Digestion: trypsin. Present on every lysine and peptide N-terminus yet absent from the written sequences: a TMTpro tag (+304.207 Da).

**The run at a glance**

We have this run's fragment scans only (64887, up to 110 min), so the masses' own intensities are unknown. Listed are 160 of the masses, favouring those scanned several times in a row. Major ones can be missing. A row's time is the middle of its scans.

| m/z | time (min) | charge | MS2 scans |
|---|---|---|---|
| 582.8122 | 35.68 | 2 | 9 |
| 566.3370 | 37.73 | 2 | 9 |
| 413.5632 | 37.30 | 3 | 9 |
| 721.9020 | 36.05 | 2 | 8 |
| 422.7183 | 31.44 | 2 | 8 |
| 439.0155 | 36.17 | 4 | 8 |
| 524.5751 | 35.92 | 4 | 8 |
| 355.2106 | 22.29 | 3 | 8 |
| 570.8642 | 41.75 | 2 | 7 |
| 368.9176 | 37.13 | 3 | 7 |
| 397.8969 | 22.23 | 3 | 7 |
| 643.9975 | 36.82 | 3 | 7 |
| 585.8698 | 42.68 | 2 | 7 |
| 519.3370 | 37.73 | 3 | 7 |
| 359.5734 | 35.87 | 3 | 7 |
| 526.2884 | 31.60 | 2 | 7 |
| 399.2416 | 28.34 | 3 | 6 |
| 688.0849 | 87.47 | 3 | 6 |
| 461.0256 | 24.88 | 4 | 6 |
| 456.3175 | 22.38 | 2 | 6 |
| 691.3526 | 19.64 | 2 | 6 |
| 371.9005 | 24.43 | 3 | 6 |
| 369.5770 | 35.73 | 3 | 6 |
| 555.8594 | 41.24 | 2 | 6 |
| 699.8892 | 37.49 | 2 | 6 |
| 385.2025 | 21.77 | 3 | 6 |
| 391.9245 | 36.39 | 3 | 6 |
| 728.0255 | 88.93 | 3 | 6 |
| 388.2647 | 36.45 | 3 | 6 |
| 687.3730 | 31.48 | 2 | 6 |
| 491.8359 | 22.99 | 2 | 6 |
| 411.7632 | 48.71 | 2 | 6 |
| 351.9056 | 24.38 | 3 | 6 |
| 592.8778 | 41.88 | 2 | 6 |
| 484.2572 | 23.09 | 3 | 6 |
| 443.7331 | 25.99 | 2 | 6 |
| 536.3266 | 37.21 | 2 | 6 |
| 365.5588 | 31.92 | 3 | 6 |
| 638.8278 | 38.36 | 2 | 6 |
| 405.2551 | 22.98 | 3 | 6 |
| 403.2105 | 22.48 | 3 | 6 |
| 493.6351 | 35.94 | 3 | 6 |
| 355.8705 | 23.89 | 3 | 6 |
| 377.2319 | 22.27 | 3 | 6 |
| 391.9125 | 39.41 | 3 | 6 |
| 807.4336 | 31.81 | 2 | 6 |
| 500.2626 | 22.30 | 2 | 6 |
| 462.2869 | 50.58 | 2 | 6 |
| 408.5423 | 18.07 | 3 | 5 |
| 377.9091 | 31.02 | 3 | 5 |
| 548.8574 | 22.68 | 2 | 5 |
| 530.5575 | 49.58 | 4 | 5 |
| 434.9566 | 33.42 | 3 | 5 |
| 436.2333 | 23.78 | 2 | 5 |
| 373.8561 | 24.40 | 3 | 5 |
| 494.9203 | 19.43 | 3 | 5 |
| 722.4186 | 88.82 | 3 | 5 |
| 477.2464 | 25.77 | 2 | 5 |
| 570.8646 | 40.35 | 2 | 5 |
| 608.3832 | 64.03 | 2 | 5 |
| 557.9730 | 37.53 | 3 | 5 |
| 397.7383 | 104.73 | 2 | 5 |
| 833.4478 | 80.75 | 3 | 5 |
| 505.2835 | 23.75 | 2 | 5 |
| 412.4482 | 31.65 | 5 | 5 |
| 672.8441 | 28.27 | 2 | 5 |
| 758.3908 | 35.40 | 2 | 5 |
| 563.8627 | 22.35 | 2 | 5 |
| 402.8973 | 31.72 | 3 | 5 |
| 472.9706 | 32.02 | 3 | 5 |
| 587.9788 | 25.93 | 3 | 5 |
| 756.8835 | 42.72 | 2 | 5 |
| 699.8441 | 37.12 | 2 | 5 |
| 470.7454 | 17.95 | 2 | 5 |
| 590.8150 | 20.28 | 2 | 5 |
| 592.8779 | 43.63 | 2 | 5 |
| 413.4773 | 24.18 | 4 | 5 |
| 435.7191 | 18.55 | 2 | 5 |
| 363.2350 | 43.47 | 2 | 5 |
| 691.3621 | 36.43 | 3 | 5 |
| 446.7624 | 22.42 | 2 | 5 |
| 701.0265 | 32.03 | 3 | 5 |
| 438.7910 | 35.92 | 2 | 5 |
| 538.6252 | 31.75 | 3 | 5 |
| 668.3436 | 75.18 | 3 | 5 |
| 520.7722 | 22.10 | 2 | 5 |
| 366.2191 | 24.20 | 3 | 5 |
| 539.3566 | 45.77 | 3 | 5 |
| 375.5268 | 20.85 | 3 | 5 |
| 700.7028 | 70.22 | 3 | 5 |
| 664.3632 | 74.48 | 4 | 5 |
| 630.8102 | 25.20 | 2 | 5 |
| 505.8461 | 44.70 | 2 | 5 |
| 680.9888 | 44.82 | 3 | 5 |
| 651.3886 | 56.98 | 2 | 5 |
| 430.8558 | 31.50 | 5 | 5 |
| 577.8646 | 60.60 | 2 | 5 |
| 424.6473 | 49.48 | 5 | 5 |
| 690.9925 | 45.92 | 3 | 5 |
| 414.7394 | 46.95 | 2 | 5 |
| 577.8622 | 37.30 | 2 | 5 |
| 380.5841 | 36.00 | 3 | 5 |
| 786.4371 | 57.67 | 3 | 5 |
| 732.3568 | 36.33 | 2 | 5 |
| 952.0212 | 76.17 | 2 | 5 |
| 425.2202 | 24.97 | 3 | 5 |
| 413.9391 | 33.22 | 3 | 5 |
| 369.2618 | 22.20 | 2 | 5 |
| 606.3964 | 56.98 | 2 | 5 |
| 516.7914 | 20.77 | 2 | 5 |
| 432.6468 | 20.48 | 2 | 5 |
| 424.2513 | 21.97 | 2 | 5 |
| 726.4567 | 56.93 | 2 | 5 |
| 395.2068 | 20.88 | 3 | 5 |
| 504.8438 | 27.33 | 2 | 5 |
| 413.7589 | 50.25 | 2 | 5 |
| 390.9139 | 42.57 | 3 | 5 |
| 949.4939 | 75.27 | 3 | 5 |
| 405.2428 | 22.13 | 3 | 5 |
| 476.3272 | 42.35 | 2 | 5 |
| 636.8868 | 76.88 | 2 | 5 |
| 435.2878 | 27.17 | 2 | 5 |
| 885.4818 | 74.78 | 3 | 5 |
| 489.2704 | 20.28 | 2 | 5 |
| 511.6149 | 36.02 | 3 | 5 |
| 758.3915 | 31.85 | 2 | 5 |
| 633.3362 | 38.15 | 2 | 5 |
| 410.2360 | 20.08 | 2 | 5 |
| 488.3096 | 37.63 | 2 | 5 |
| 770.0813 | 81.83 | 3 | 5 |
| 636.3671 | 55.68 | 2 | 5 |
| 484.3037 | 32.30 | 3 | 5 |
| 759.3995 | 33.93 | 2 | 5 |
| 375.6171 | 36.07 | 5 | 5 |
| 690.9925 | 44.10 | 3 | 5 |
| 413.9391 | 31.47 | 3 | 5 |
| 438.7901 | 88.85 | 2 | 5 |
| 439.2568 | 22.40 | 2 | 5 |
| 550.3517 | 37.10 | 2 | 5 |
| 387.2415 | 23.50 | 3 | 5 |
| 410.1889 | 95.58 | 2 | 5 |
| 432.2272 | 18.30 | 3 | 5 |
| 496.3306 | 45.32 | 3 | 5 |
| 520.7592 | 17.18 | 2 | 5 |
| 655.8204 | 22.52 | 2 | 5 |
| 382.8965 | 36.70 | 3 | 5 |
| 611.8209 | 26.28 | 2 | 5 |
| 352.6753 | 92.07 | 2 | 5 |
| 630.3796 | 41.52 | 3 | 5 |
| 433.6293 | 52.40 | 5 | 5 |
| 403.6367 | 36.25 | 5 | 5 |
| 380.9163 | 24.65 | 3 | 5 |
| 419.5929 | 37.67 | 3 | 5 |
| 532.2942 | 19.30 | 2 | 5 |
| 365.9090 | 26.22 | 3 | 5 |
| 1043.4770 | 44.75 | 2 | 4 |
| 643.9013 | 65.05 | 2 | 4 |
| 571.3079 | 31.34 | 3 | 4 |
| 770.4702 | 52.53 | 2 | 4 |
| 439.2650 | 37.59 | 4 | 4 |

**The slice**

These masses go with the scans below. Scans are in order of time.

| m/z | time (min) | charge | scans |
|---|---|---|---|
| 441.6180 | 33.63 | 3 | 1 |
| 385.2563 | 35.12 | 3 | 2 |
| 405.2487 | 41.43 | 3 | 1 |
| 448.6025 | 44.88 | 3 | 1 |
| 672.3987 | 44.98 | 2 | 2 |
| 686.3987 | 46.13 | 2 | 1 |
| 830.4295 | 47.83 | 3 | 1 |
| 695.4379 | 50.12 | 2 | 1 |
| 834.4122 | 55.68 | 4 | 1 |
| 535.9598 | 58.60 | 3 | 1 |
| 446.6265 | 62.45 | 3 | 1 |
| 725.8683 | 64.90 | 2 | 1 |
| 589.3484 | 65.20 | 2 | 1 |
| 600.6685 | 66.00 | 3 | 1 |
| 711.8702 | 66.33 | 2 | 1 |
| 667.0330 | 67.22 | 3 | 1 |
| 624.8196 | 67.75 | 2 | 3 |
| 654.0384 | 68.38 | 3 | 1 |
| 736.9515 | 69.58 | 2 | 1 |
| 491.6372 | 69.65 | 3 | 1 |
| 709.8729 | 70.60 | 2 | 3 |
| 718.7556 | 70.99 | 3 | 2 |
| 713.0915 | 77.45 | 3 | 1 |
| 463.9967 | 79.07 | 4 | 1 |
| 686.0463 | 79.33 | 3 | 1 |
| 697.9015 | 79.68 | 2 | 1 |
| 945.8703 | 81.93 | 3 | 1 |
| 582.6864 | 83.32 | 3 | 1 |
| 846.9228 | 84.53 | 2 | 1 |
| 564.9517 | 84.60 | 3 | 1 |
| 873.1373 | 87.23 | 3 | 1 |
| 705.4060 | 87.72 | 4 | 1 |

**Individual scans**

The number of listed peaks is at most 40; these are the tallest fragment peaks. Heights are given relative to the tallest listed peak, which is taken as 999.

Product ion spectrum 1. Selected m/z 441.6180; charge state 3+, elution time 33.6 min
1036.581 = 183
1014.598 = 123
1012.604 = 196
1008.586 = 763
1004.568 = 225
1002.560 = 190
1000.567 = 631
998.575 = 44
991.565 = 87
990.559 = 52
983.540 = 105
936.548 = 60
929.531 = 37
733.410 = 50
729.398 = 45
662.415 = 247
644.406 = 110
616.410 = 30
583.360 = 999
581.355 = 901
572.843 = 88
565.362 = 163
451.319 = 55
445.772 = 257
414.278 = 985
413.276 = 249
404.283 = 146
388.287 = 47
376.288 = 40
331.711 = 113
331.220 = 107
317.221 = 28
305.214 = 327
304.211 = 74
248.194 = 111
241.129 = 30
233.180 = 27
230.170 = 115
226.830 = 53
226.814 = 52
Annotated peaks:
* 305.214 = intact tag
* 331.220 = b3++
* 331.711 = y4++
* 376.288 = a1
* 404.283 = b1
* 451.319 = y1
* 565.362 = y3
* 644.406 = b3-NH3
* 662.415 = y4
Suggested sequence: VTRPGGK - 90%

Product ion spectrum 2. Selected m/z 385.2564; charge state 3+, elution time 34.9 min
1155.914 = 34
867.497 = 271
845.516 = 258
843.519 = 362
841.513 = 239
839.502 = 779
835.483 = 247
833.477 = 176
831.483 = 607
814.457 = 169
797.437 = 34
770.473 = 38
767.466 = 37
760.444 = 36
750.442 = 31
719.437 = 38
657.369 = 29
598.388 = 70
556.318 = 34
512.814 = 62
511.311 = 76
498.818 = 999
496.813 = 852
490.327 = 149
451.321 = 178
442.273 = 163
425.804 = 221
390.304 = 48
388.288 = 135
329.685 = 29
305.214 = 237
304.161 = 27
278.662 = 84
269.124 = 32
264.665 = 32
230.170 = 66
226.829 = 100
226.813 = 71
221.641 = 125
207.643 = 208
Annotated peaks: no ion series assigned
Suggested sequence: not identified

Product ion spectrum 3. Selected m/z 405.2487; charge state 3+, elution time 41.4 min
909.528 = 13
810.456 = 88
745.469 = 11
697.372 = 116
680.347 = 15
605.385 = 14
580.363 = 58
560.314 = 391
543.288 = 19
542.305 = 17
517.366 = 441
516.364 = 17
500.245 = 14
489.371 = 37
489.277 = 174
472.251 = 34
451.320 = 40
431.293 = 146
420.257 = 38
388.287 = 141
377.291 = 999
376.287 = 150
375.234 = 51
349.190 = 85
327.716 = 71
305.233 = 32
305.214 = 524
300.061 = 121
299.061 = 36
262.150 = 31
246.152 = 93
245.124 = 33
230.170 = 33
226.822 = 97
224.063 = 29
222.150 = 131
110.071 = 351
Annotated peaks:
* 110.071 = immonium H
* 245.124 = y2-NH3
* 262.150 = y2
* 305.214 = intact tag
* 327.716 = b3++
* 349.190 = y6++
* 375.234 = y3
* 376.287 = a1
* 420.257 = b5++
* 472.251 = y4-NH3
* 489.277 = y4
* 489.371 = a2
* 517.366 = b2
* 542.305 = y5-H2O
* 543.288 = y5-NH3
* 560.314 = y5
* 680.347 = y6-NH3
* 697.372 = y6
* 810.456 = y7
Suggested sequence: VLHANISR - 99%

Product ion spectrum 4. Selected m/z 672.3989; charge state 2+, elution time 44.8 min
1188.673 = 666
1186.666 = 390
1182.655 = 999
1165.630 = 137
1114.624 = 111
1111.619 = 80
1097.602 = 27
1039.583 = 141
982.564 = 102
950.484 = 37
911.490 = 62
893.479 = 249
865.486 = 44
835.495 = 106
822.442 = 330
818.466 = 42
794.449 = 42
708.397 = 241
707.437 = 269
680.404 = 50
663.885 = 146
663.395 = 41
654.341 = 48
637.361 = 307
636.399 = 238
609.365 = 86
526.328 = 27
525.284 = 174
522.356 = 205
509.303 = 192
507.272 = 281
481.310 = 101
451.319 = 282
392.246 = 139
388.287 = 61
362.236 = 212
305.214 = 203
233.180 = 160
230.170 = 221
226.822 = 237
Annotated peaks:
* 305.214 = intact tag
* 362.236 = b1
* 451.319 = y1
* 481.310 = a2
* 509.303 = b2
* 522.356 = y2
* 609.365 = a3
* 636.399 = y3
* 637.361 = b3
* 663.395 = precursor-H2O++
* 663.885 = precursor-NH3++
* 680.404 = a4
* 707.437 = y4
* 708.397 = b4
* 794.449 = a5
* 818.466 = y5-NH3
* 822.442 = b5
* 835.495 = y5
* 865.486 = a6
* 893.479 = b6
* 982.564 = y6
Suggested sequence: GFQANAK - 99%

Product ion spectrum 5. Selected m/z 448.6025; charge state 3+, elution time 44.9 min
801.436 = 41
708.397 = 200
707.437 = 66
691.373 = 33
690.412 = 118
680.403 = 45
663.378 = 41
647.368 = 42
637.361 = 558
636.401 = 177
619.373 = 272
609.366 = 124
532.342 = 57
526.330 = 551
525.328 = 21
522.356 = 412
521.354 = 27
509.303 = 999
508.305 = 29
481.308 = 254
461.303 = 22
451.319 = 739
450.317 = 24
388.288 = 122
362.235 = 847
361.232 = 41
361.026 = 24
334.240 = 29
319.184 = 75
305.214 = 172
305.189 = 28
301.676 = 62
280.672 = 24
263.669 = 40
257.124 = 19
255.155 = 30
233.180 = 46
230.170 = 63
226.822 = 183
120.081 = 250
The same neutral mass as scan 4, in a different charge state and at about the same time. Shared peaks include scan 4's b1, b2, b3, b4, y1, y2, y3 and y4.
Annotated peaks:
* 120.081 = immonium F
* 257.124 = int(ANA)
* 305.214 = intact tag
* 334.240 = a1
* 362.235 = b1
* 451.319 = y1
* 481.308 = a2
* 509.303 = b2
* 522.356 = y2
* 609.366 = a3
* 619.373 = y3-NH3
* 636.401 = y3
* 637.361 = b3
* 680.403 = a4
* 690.412 = y4-NH3
* 691.373 = b4-NH3
* 707.437 = y4
* 708.397 = b4
Suggested sequence: GFQANAK - 99%

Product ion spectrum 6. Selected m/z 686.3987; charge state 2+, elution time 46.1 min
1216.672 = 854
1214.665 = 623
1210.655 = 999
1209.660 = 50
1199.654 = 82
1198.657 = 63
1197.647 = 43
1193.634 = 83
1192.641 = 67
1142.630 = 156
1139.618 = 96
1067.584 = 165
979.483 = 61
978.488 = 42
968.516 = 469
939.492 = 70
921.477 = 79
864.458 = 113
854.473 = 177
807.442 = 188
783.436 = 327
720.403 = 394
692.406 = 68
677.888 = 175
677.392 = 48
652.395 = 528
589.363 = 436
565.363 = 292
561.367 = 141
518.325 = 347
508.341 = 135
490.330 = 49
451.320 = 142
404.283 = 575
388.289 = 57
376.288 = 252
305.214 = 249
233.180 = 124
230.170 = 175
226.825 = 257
Annotated peaks:
* 305.214 = intact tag
* 376.288 = a1
* 404.283 = b1
* 451.320 = y1
* 490.330 = a2
* 508.341 = y2
* 518.325 = b2
* 561.367 = a3
* 565.363 = y3
* 589.363 = b3
* 652.395 = y4
* 677.392 = precursor-H2O++
* 677.888 = precursor-NH3++
* 692.406 = a4
* 720.403 = b4
* 783.436 = y5
* 807.442 = b5
* 854.473 = y6
* 864.458 = b6
* 921.477 = b7
* 968.516 = y7
Suggested sequence: VNAMSGGK - 99%

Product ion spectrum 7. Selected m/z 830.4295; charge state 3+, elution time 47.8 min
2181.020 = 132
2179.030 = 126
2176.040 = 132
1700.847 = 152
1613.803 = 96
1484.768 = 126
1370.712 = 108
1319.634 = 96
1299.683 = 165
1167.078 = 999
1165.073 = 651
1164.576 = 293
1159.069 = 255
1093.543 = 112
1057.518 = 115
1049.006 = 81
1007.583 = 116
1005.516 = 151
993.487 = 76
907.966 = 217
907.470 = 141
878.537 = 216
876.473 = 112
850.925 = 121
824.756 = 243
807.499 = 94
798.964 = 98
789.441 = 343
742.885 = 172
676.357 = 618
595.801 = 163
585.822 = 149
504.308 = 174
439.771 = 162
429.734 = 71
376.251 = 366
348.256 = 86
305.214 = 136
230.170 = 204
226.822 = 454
Annotated peaks:
* 305.214 = intact tag
* 348.256 = a1
* 376.251 = b1
* 439.771 = y5++
* 504.308 = b2
* 585.822 = y7++
* 676.357 = b4
* 742.885 = y10++
* 789.441 = b5
* 807.499 = y4
* 824.756 = precursor-NH3+++
* 850.925 = y12++
* 876.473 = b6
* 878.537 = y5
* 907.470 = y13++
* 907.966 = y13++ M+1
* 993.487 = y15++
* 1005.516 = b7
* 1007.583 = y6
* 1049.006 = y16-NH3++
* 1057.518 = y16++
* 1299.683 = y8
* 1319.634 = b10
* 1370.712 = y9
* 1484.768 = y10
* 1613.803 = y11
* 1700.847 = y12
Suggested sequence: AQGDISENAEYEAAKER - 99%

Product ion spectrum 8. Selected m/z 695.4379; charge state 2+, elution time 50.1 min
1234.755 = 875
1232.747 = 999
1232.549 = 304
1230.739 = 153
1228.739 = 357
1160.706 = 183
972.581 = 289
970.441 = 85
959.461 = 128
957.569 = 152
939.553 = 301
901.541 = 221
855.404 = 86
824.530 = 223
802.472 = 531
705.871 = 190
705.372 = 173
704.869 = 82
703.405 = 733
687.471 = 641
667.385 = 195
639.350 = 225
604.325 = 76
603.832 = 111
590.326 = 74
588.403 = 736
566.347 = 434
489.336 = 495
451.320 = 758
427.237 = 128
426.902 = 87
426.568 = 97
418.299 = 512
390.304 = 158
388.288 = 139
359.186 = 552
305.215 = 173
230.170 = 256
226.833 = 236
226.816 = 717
Annotated peaks:
* 305.215 = intact tag
* 390.304 = a1
* 418.299 = b1
* 451.320 = y1
* 489.336 = b2
* 566.347 = y2
* 588.403 = b3
* 687.471 = b4
* 703.405 = y3
* 802.472 = y4
* 824.530 = b5
* 901.541 = y5
* 939.553 = b6
* 972.581 = y6
Suggested sequence: LAVVHDK - 99%

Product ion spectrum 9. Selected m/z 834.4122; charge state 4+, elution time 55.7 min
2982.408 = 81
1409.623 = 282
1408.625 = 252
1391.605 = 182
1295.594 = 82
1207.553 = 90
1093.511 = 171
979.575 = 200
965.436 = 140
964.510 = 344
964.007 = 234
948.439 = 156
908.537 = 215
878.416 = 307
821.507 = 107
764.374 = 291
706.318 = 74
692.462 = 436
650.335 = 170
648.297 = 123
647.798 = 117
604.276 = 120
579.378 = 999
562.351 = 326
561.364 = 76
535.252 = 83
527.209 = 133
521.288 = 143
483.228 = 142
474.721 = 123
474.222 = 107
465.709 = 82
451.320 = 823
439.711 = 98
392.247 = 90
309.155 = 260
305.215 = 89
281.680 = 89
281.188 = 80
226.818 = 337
Annotated peaks:
* 281.680 = y2-NH3++
* 305.215 = intact tag
* 309.155 = int(NPP)
* 392.247 = b1
* 451.320 = y1
* 521.288 = b2
* 527.209 = int(PENGE)
* 535.252 = int(PPNPE)
* 561.364 = y2-H2O
* 562.351 = y2-NH3
* 579.378 = y2
* 650.335 = b3
* 692.462 = y3
* 764.374 = b4
* 821.507 = y4
* 878.416 = b5
* 908.537 = y5
* 964.007 = y15++
* 964.510 = y15++ M+1
* 979.575 = y6
* 1093.511 = b7
* 1207.553 = b8
* 1391.605 = b10-NH3
* 1408.625 = b10
* 1409.623 = b10 M+1
Suggested sequence: SEENNSQNSNPPNPENGEIASEIQK - 99%

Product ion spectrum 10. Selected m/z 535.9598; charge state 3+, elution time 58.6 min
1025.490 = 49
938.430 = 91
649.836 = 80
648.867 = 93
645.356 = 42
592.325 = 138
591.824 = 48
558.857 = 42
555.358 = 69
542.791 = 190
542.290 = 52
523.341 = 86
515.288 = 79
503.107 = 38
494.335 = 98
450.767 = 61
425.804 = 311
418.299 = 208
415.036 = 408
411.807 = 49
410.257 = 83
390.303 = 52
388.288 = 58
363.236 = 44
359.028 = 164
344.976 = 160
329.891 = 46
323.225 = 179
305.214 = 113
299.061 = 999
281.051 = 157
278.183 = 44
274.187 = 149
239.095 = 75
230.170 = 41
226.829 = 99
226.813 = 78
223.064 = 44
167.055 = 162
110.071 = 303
Annotated peaks:
* 110.071 = immonium H
* 278.183 = b2++
* 305.214 = intact tag
* 363.236 = b4++
* 390.303 = a1
* 418.299 = b1
* 555.358 = b2
* 938.430 = y9
Suggested sequence: IHIGLDNYSGGR - 90%

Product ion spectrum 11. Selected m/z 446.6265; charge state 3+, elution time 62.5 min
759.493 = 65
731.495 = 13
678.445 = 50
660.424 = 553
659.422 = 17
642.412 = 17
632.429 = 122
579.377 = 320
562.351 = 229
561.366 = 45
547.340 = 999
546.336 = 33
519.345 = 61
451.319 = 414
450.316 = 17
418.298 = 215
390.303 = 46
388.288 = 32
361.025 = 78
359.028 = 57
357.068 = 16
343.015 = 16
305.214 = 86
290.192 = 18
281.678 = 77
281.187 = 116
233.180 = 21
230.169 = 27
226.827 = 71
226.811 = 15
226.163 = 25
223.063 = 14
Annotated peaks: no ion series assigned
Suggested sequence: none found

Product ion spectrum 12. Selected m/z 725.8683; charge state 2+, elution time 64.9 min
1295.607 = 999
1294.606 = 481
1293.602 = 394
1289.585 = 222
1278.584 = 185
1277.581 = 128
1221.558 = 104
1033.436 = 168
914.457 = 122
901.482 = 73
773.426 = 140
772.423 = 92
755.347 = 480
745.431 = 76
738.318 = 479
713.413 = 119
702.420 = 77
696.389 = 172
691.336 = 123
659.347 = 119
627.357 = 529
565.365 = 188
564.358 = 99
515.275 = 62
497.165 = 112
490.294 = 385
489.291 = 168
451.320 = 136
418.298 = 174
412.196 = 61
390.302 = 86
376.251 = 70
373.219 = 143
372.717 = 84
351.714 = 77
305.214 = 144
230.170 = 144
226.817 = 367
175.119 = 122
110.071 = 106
Annotated peaks:
* 175.119 = y1
* 305.214 = intact tag
* 390.302 = a1
* 418.298 = b1
* 497.165 = int(YDW[Dioxidation])
* 696.389 = b3
* 738.318 = y5-NH3
* 755.347 = y5
* 914.457 = b4
* 1033.436 = y7
Suggested sequence: IYDW[Dioxidation]YQAR - 90%

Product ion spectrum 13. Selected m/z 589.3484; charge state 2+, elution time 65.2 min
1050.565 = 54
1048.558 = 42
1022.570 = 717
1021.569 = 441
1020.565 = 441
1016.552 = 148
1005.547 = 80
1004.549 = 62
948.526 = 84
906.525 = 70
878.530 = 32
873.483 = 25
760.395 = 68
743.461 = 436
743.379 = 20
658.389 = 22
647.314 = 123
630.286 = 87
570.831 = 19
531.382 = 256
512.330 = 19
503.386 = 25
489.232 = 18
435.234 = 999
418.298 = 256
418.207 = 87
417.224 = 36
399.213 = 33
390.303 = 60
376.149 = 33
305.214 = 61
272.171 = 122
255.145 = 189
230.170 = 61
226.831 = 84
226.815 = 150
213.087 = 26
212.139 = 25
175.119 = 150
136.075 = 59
Annotated peaks:
* 136.075 = immonium Y
* 175.119 = y1
* 213.087 = int(PD)
* 255.145 = y2-NH3
* 272.171 = y2
* 305.214 = intact tag
* 376.149 = int(PDY)
* 390.303 = a1
* 417.224 = y3-H2O
* 418.207 = y3-NH3
* 418.298 = b1
* 435.234 = y3
* 489.232 = int(LPDY)
* 503.386 = a2
* 531.382 = b2
* 630.286 = y5-NH3
* 647.314 = y5
* 743.461 = b4
* 760.395 = y6
* 878.530 = a5
* 906.525 = b5
Suggested sequence: LLPDYPR - 99%

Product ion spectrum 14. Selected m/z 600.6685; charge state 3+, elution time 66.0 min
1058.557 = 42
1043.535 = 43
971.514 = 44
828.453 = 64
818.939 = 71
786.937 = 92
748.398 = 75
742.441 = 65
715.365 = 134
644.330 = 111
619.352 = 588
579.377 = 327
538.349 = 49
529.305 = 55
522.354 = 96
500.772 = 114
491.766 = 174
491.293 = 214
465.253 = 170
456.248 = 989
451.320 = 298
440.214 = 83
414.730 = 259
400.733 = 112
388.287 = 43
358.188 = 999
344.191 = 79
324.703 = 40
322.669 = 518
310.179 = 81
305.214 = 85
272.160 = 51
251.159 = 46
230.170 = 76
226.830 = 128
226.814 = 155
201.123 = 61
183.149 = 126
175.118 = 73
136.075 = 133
Annotated peaks:
* 136.075 = immonium Y
* 305.214 = intact tag
* 440.214 = int(PIND)
* 451.320 = y1
* 491.293 = b1
* 522.354 = y2
* 579.377 = y3
* 619.352 = b2
* 742.441 = y4
* 971.514 = y6
* 1058.557 = b6
Suggested sequence: WQPINDYGAK - 99%

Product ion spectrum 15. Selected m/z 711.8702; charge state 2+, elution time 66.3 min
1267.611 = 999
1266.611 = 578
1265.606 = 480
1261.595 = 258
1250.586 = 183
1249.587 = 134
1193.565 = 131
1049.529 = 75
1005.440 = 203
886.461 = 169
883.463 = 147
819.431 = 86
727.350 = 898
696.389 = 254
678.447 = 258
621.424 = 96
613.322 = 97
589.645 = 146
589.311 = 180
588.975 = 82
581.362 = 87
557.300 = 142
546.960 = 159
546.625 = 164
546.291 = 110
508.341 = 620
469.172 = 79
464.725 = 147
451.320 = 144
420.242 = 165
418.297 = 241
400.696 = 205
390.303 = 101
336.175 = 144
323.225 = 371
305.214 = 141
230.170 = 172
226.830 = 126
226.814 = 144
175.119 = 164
Compared with scan 12, the neutral mass is about 28.00 Da lighter. Recurring here: that scan's b1, b3 and y1. Shifted by that mass: that scan's b4 to 886.461, y5 to 727.350, y7 to 1005.440.
Annotated peaks:
* 175.119 = y1
* 305.214 = intact tag
* 390.303 = a1
* 418.297 = b1
* 469.172 = int(YDW[Trp->Kynurenin])
* 581.362 = b2
* 696.389 = b3
* 727.350 = y5
* 886.461 = b4
* 1005.440 = y7
* 1049.529 = b5
Suggested sequence: IYDW[Trp->Kynurenin]YQAR - 90%

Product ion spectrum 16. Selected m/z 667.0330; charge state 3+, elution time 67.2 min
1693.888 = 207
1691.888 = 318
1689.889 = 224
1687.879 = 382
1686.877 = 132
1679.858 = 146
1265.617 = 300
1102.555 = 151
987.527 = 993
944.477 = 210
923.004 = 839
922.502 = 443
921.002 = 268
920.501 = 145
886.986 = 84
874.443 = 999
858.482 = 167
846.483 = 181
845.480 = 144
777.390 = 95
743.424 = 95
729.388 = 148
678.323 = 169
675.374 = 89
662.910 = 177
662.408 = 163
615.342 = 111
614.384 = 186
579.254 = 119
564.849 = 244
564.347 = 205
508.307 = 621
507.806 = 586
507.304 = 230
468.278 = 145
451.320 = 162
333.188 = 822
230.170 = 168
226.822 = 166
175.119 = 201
Annotated peaks:
* 451.320 = y1
* 468.278 = b1
* 614.384 = y2
* 615.342 = b2
* 729.388 = b3
* 743.424 = y3
* 944.477 = b5
Suggested sequence: YFNSQIAQEYK - 90%

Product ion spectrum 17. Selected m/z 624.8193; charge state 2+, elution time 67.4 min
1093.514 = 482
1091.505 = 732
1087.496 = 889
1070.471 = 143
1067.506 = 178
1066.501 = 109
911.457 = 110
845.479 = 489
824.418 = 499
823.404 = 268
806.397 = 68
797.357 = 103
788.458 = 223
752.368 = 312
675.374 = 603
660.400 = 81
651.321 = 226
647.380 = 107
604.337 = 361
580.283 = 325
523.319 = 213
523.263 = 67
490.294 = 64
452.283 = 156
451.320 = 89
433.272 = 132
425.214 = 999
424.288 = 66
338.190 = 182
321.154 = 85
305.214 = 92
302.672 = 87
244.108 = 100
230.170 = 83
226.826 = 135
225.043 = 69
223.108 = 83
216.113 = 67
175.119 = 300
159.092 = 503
Annotated peaks:
* 159.092 = immonium W
* 175.119 = y1
* 305.214 = intact tag
* 321.154 = y2-NH3
* 424.288 = a1
* 425.214 = y3
* 452.283 = b1
* 523.319 = b2
* 797.357 = y6
* 824.418 = b4
* 911.457 = b5
Suggested sequence: FAWDSYR - 98%

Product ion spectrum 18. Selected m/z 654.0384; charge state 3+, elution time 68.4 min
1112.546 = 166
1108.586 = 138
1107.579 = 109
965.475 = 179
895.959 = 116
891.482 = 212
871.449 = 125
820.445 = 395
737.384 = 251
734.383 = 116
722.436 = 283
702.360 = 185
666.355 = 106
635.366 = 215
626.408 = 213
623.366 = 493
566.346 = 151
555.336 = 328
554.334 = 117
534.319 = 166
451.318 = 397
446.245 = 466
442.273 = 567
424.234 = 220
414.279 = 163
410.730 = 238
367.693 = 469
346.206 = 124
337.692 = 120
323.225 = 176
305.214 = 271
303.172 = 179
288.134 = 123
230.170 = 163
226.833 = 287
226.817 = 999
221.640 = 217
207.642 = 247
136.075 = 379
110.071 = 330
Annotated peaks:
* 305.214 = intact tag
* 451.318 = y1
* 534.319 = b3
* 566.346 = y2
* 623.366 = y3
* 635.366 = b4
* 722.436 = y4
* 820.445 = b6
* 891.482 = b7
* 1107.579 = b9-H2O
* 1108.586 = b9-H2O M+1
Suggested sequence: AGTTGQAFSLVGDK - 99%

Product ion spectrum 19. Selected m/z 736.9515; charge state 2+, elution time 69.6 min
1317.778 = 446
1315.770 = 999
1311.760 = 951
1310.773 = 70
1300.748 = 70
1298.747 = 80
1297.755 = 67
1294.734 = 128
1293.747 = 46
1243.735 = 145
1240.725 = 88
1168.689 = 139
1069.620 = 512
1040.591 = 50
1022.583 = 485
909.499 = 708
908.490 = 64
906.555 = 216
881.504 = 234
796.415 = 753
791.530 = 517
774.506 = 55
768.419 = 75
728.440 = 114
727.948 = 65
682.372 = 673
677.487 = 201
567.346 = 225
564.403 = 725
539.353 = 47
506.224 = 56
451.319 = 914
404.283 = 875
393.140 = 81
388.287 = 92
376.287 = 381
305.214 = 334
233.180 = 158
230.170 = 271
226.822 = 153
Annotated peaks:
* 305.214 = intact tag
* 376.287 = a1
* 393.140 = int(YDN)
* 404.283 = b1
* 451.319 = y1
* 506.224 = int(YDNI)
* 539.353 = a2
* 564.403 = y2
* 567.346 = b2
* 677.487 = y3
* 682.372 = b3
* 727.948 = precursor-H2O++
* 728.440 = precursor-NH3++
* 768.419 = a4
* 774.506 = y4-NH3
* 791.530 = y4
* 796.415 = b4
* 881.504 = a5
* 906.555 = y5
* 909.499 = b5
* 1022.583 = b6
* 1069.620 = y6
Suggested sequence: VYDNILK - 99%

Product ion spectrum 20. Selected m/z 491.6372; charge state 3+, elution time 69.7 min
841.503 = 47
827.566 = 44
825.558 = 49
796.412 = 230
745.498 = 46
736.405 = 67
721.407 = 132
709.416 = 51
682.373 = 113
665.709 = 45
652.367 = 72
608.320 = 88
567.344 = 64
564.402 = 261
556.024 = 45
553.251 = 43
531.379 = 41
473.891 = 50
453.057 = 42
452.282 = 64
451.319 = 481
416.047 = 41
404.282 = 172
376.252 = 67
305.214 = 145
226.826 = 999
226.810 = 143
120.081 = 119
Same neutral mass as scan 19, in a different charge state and at about the same time. Recurring here: that scan's b1, b2, b3, b4, y1 and y2.
Annotated peaks:
* 305.214 = intact tag
* 404.282 = b1
* 451.319 = y1
* 564.402 = y2
* 567.344 = b2
* 682.373 = b3
* 796.412 = b4
Suggested sequence: VYDNILK - 99%

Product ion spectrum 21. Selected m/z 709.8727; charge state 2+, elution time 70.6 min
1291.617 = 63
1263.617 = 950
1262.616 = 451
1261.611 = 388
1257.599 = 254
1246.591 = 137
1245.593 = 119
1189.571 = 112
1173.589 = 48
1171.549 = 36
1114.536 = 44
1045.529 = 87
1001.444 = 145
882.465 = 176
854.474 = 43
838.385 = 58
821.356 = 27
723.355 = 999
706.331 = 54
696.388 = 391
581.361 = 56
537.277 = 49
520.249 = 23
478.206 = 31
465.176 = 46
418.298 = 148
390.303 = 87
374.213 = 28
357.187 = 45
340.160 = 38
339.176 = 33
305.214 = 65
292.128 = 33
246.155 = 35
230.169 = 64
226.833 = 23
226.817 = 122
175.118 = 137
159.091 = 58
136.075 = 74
Compared with scan 15, this peptide measures about 3.99 Da lighter. Recurring here: scan 15's b1, b2, b3 and y1. Shifted by that mass: scan 15's b4 to 882.465, b5 to 1045.529, y5 to 723.355, y7 to 1001.444.
Annotated peaks:
* 136.075 = immonium Y
* 159.091 = immonium W
* 175.118 = y1
* 246.155 = y2
* 292.128 = int(YQ)
* 305.214 = intact tag
* 357.187 = y3-NH3
* 374.213 = y3
* 390.303 = a1
* 418.298 = b1
* 465.176 = int(YDW)
* 478.206 = int(WYQ)
* 520.249 = y4-NH3
* 537.277 = y4
* 581.361 = b2
* 696.388 = b3
* 706.331 = y5-NH3
* 723.355 = y5
* 821.356 = y6-NH3
* 838.385 = y6
* 854.474 = a4
* 882.465 = b4
* 1001.444 = y7
* 1045.529 = b5
* 1173.589 = b6
Suggested sequence: IYDWYQAR - 99%

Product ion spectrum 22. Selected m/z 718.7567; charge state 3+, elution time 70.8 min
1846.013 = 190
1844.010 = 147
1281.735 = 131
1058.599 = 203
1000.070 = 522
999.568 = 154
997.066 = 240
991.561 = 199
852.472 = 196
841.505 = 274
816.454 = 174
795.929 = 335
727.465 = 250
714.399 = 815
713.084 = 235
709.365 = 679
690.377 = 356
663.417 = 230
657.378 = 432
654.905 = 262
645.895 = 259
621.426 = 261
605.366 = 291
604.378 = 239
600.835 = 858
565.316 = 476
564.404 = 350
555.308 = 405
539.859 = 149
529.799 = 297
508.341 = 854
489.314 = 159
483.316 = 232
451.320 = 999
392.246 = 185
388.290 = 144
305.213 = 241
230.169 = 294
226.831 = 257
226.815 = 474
Annotated peaks:
* 305.213 = intact tag
* 392.246 = a1
* 451.320 = y1
* 529.799 = b7++
* 564.404 = y2
* 565.316 = b8++
* 600.835 = b9++
* 657.378 = b10++
* 713.084 = precursor-NH3+++
* 714.399 = b11++
* 727.465 = y3
* 795.929 = b12++
* 816.454 = b5-NH3
* 841.505 = y4
* 852.472 = b13++
* 1058.599 = b7
Suggested sequence: DRSGLPQAALNYIK - 99%

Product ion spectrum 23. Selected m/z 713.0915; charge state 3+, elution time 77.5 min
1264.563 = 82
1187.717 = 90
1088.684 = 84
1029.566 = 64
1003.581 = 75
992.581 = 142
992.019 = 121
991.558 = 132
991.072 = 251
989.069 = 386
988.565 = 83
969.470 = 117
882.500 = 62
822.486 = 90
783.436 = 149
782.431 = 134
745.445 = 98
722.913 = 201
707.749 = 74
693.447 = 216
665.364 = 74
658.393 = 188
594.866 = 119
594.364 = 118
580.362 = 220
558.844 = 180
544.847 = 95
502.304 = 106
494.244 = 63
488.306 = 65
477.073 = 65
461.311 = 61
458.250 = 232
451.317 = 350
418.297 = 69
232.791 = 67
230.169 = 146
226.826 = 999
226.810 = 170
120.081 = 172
Annotated peaks:
* 120.081 = immonium F
* 451.317 = y1
* 461.311 = b1
* 502.304 = b6++
* 558.844 = b7++
* 580.362 = y2
* 594.364 = b8++
* 594.866 = b8++ M+1
* 658.393 = b9++
* 693.447 = y3
* 722.913 = b10++
* 822.486 = y4
* 1003.581 = b6
* 1187.717 = b8
Suggested sequence: RPQLGFIAQELEK - 99%

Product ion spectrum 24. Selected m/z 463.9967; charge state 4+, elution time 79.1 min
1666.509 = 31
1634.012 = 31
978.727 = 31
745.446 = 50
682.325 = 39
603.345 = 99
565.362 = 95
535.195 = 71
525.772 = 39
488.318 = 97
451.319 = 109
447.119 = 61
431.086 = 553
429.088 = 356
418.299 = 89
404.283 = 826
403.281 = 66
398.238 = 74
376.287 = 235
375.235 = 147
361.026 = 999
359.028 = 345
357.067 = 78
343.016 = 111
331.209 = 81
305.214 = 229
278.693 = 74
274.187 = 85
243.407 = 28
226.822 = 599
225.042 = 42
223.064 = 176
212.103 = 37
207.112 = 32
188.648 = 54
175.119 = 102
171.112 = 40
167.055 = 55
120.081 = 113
Annotated peaks: no ion series assigned
Suggested sequence: unidentified

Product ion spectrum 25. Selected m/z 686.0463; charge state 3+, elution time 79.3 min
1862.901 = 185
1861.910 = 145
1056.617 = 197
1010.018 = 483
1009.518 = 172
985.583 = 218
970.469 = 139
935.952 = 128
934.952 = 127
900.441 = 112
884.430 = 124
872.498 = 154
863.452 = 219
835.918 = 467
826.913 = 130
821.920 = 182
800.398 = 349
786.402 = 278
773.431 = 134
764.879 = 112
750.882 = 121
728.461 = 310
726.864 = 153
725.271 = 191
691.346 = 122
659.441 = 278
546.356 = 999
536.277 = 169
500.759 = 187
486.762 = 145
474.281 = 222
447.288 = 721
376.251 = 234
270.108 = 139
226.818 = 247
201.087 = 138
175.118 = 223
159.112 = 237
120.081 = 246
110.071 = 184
Annotated peaks:
* 110.071 = immonium H
* 175.118 = y1
* 474.281 = y3
* 500.759 = b6++
* 536.277 = b7++
* 773.431 = y6
* 863.452 = b5
* 872.498 = y7
* 985.583 = y8
* 1056.617 = y9
Suggested sequence: NTTQNHALVLADWLR - 99%

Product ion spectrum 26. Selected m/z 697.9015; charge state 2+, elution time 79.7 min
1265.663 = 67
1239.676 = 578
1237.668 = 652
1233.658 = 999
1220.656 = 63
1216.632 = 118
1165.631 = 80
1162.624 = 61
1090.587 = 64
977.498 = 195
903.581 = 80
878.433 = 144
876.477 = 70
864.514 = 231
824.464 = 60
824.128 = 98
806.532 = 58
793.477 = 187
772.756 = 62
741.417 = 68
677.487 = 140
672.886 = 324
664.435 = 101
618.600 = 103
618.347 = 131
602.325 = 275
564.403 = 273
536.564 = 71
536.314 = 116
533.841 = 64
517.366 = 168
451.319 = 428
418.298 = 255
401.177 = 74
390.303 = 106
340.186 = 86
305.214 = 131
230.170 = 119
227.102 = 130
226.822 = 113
Annotated peaks:
* 305.214 = intact tag
* 390.303 = a1
* 401.177 = y3-NH3
* 418.298 = b1
* 517.366 = b2
* 602.325 = y5
* 664.435 = b3
* 793.477 = b4
* 864.514 = b5
* 878.433 = y7
* 977.498 = y8
Suggested sequence: LVFEALNER - 99%

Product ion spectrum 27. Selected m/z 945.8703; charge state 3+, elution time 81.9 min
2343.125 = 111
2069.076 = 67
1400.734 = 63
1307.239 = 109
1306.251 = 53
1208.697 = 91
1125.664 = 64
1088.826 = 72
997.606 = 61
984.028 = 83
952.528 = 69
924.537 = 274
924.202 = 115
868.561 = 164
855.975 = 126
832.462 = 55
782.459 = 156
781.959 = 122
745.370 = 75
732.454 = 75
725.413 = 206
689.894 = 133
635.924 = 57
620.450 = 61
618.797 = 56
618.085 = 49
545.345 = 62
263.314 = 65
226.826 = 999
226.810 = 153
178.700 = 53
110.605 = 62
Annotated peaks:
* 545.345 = y5
* 689.894 = b7++
* 725.413 = b8++
* 781.959 = b9++
* 782.459 = b9++ M+1
* 868.561 = y8
* 924.202 = precursor-CH4SO+++
* 924.537 = precursor-CH4SO+++ M+1
* 984.028 = b12++
* 997.606 = y9
* 1125.664 = y10
* 1208.697 = y11-CH4SO
Suggested sequence: TKPENAEALM[Oxidation]QEPLIAVLSR as its M+1 isotope - 90%

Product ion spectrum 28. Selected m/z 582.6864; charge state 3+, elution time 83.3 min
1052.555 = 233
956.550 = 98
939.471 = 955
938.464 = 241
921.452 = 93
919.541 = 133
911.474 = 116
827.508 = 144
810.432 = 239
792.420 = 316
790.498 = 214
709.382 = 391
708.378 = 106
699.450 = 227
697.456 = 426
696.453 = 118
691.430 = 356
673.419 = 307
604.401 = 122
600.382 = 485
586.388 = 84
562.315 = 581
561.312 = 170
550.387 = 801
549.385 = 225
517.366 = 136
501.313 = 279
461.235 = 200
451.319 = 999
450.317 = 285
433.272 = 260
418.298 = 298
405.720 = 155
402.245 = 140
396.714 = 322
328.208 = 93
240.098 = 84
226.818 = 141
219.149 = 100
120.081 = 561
Annotated peaks:
* 402.245 = y3
* 418.298 = b1
* 501.313 = y4
* 517.366 = b2
* 586.388 = b3-H2O
* 600.382 = y5
* 604.401 = b3
* 673.419 = b4-H2O
* 691.430 = b4
* 699.450 = y6
* 790.498 = b5
* 827.508 = y7
* 919.541 = b6
* 956.550 = y8
Suggested sequence: IVSSVEQVVVLNR - 99%
Apparently also in the isolation window: QEFTELFVK, charge 3, m/z 583.67; its peaks: y1 451.319, y2 550.387, b2 562.315, y3 697.456, b3 709.382, b4 810.432, b5 939.471, b6 1052.555

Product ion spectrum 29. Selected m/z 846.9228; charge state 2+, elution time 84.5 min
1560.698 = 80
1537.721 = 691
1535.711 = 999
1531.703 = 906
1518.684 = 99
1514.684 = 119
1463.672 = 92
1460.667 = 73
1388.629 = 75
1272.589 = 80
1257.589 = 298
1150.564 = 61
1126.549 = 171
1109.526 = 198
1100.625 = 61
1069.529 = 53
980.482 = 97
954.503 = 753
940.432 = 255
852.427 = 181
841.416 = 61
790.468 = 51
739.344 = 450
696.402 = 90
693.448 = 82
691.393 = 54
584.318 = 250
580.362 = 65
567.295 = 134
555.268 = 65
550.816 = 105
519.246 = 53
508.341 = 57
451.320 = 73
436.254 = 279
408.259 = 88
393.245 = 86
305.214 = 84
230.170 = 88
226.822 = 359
Annotated peaks:
* 305.214 = intact tag
* 408.259 = a1
* 436.254 = b1
* 555.268 = y9-NH3++
* 567.295 = b2
* 584.318 = y4
* 739.344 = b4
* 841.416 = y6
* 852.427 = b5
* 954.503 = y7
* 980.482 = b6
* 1069.529 = y8
* 1109.526 = b7
* 1126.549 = y9
* 1257.589 = y10
* 1272.589 = b8
Suggested sequence: MMGDIQEYFVR - 99%

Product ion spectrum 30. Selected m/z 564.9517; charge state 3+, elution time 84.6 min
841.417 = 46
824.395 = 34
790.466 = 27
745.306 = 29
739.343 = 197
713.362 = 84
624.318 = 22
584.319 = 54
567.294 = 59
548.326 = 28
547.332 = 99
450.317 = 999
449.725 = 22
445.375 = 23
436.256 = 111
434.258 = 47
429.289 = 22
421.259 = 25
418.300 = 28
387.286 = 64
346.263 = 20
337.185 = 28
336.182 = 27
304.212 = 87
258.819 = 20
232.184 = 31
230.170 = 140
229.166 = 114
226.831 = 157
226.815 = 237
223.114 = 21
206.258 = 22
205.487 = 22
Same neutral mass as scan 29, in a different charge state and at about the same time. The peaks in common include that scan's b1, b2, b4, y4 and y6.
Annotated peaks:
* 421.259 = y3
* 436.256 = b1
* 567.294 = b2
* 584.319 = y4
* 624.318 = b3
* 713.362 = y5
* 739.343 = b4
* 824.395 = y6-NH3
* 841.417 = y6
Suggested sequence: MMGDIQEYFVR - 99%

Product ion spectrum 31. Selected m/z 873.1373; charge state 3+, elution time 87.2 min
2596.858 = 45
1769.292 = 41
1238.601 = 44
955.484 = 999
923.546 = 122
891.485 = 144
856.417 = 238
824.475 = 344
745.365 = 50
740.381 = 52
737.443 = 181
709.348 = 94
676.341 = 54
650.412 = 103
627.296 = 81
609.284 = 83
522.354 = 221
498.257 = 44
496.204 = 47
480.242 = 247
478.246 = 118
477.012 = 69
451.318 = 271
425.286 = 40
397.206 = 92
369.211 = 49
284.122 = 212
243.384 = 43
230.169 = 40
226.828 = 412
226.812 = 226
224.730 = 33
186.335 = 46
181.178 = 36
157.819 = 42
Annotated peaks:
* 284.122 = int(PAD)
* 397.206 = int(PADL)
* 451.318 = y1
* 498.257 = int(PADLT)
* 522.354 = y2
* 627.296 = int(PADLTE)
* 650.412 = y3
* 709.348 = b4
* 737.443 = y4
* 824.475 = y5
* 856.417 = b5
* 891.485 = b6-CH4SO
* 923.546 = y6
* 955.484 = b6
* 1238.601 = b9
Suggested sequence: M[Oxidation]GAEFVPADLTELVSSQAK - 99%

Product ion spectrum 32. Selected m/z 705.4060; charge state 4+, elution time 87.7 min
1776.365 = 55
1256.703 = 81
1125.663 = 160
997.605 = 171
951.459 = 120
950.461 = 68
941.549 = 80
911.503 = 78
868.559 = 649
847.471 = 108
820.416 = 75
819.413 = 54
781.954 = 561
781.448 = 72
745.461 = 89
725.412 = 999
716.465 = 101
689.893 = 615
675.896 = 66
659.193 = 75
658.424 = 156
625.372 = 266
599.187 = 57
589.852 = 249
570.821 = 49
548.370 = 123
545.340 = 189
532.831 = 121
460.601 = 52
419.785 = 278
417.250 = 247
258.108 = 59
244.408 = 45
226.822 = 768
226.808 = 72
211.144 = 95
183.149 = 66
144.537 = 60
Annotated peaks:
* 183.149 = int(PL-CO)
* 211.144 = int(PL)
* 258.108 = int(QE)
* 419.785 = b2++
* 532.831 = b4++
* 545.340 = y5
* 589.852 = b5++
* 625.372 = b6++
* 658.424 = y6
* 689.893 = b7++
* 725.412 = b8++
* 781.954 = b9++
* 847.471 = b10++
* 868.559 = y8
* 911.503 = b11++
* 997.605 = y9
* 1125.663 = y10
* 1256.703 = y11
Suggested sequence: TKPENAEALMQEPLIAVLSR - 99%

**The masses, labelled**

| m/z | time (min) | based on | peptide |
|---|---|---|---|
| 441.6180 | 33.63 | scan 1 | VTRPGGK |
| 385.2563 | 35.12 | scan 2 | no label |
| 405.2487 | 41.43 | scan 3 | VLHANISR |
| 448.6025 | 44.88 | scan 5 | GFQANAK |
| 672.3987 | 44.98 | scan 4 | GFQANAK |
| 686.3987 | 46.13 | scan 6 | VNAMSGGK |
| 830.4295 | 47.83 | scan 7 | AQGDISENAEYEAAKER |
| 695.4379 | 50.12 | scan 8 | LAVVHDK |
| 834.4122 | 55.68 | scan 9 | SEENNSQNSNPPNPENGEIASEIQK |
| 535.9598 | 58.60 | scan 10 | IHIGLDNYSGGR |
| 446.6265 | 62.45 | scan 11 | no label |
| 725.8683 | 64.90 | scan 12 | IYDW[Dioxidation]YQAR |
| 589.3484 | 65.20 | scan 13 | LLPDYPR |
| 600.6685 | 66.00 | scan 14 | WQPINDYGAK |
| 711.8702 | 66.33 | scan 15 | IYDW[Trp->Kynurenin]YQAR |
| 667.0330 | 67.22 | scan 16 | YFNSQIAQEYK |
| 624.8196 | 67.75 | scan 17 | FAWDSYR |
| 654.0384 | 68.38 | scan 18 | AGTTGQAFSLVGDK |
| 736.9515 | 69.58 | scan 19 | VYDNILK |
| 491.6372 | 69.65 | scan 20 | VYDNILK |
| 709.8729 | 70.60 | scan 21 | IYDWYQAR |
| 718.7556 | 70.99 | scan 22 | DRSGLPQAALNYIK |
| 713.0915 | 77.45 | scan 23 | RPQLGFIAQELEK |
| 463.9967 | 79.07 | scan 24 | no label |
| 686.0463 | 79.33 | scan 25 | NTTQNHALVLADWLR |
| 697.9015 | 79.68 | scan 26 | LVFEALNER |
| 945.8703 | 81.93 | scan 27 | TKPENAEALM[Oxidation]QEPLIAVLSR as its M+1 isotope |
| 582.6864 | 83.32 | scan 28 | IVSSVEQVVVLNR |
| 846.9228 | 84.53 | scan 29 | MMGDIQEYFVR |
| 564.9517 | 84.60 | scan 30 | MMGDIQEYFVR |
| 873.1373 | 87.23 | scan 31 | M[Oxidation]GAEFVPADLTELVSSQAK |
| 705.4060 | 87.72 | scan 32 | TKPENAEALMQEPLIAVLSR |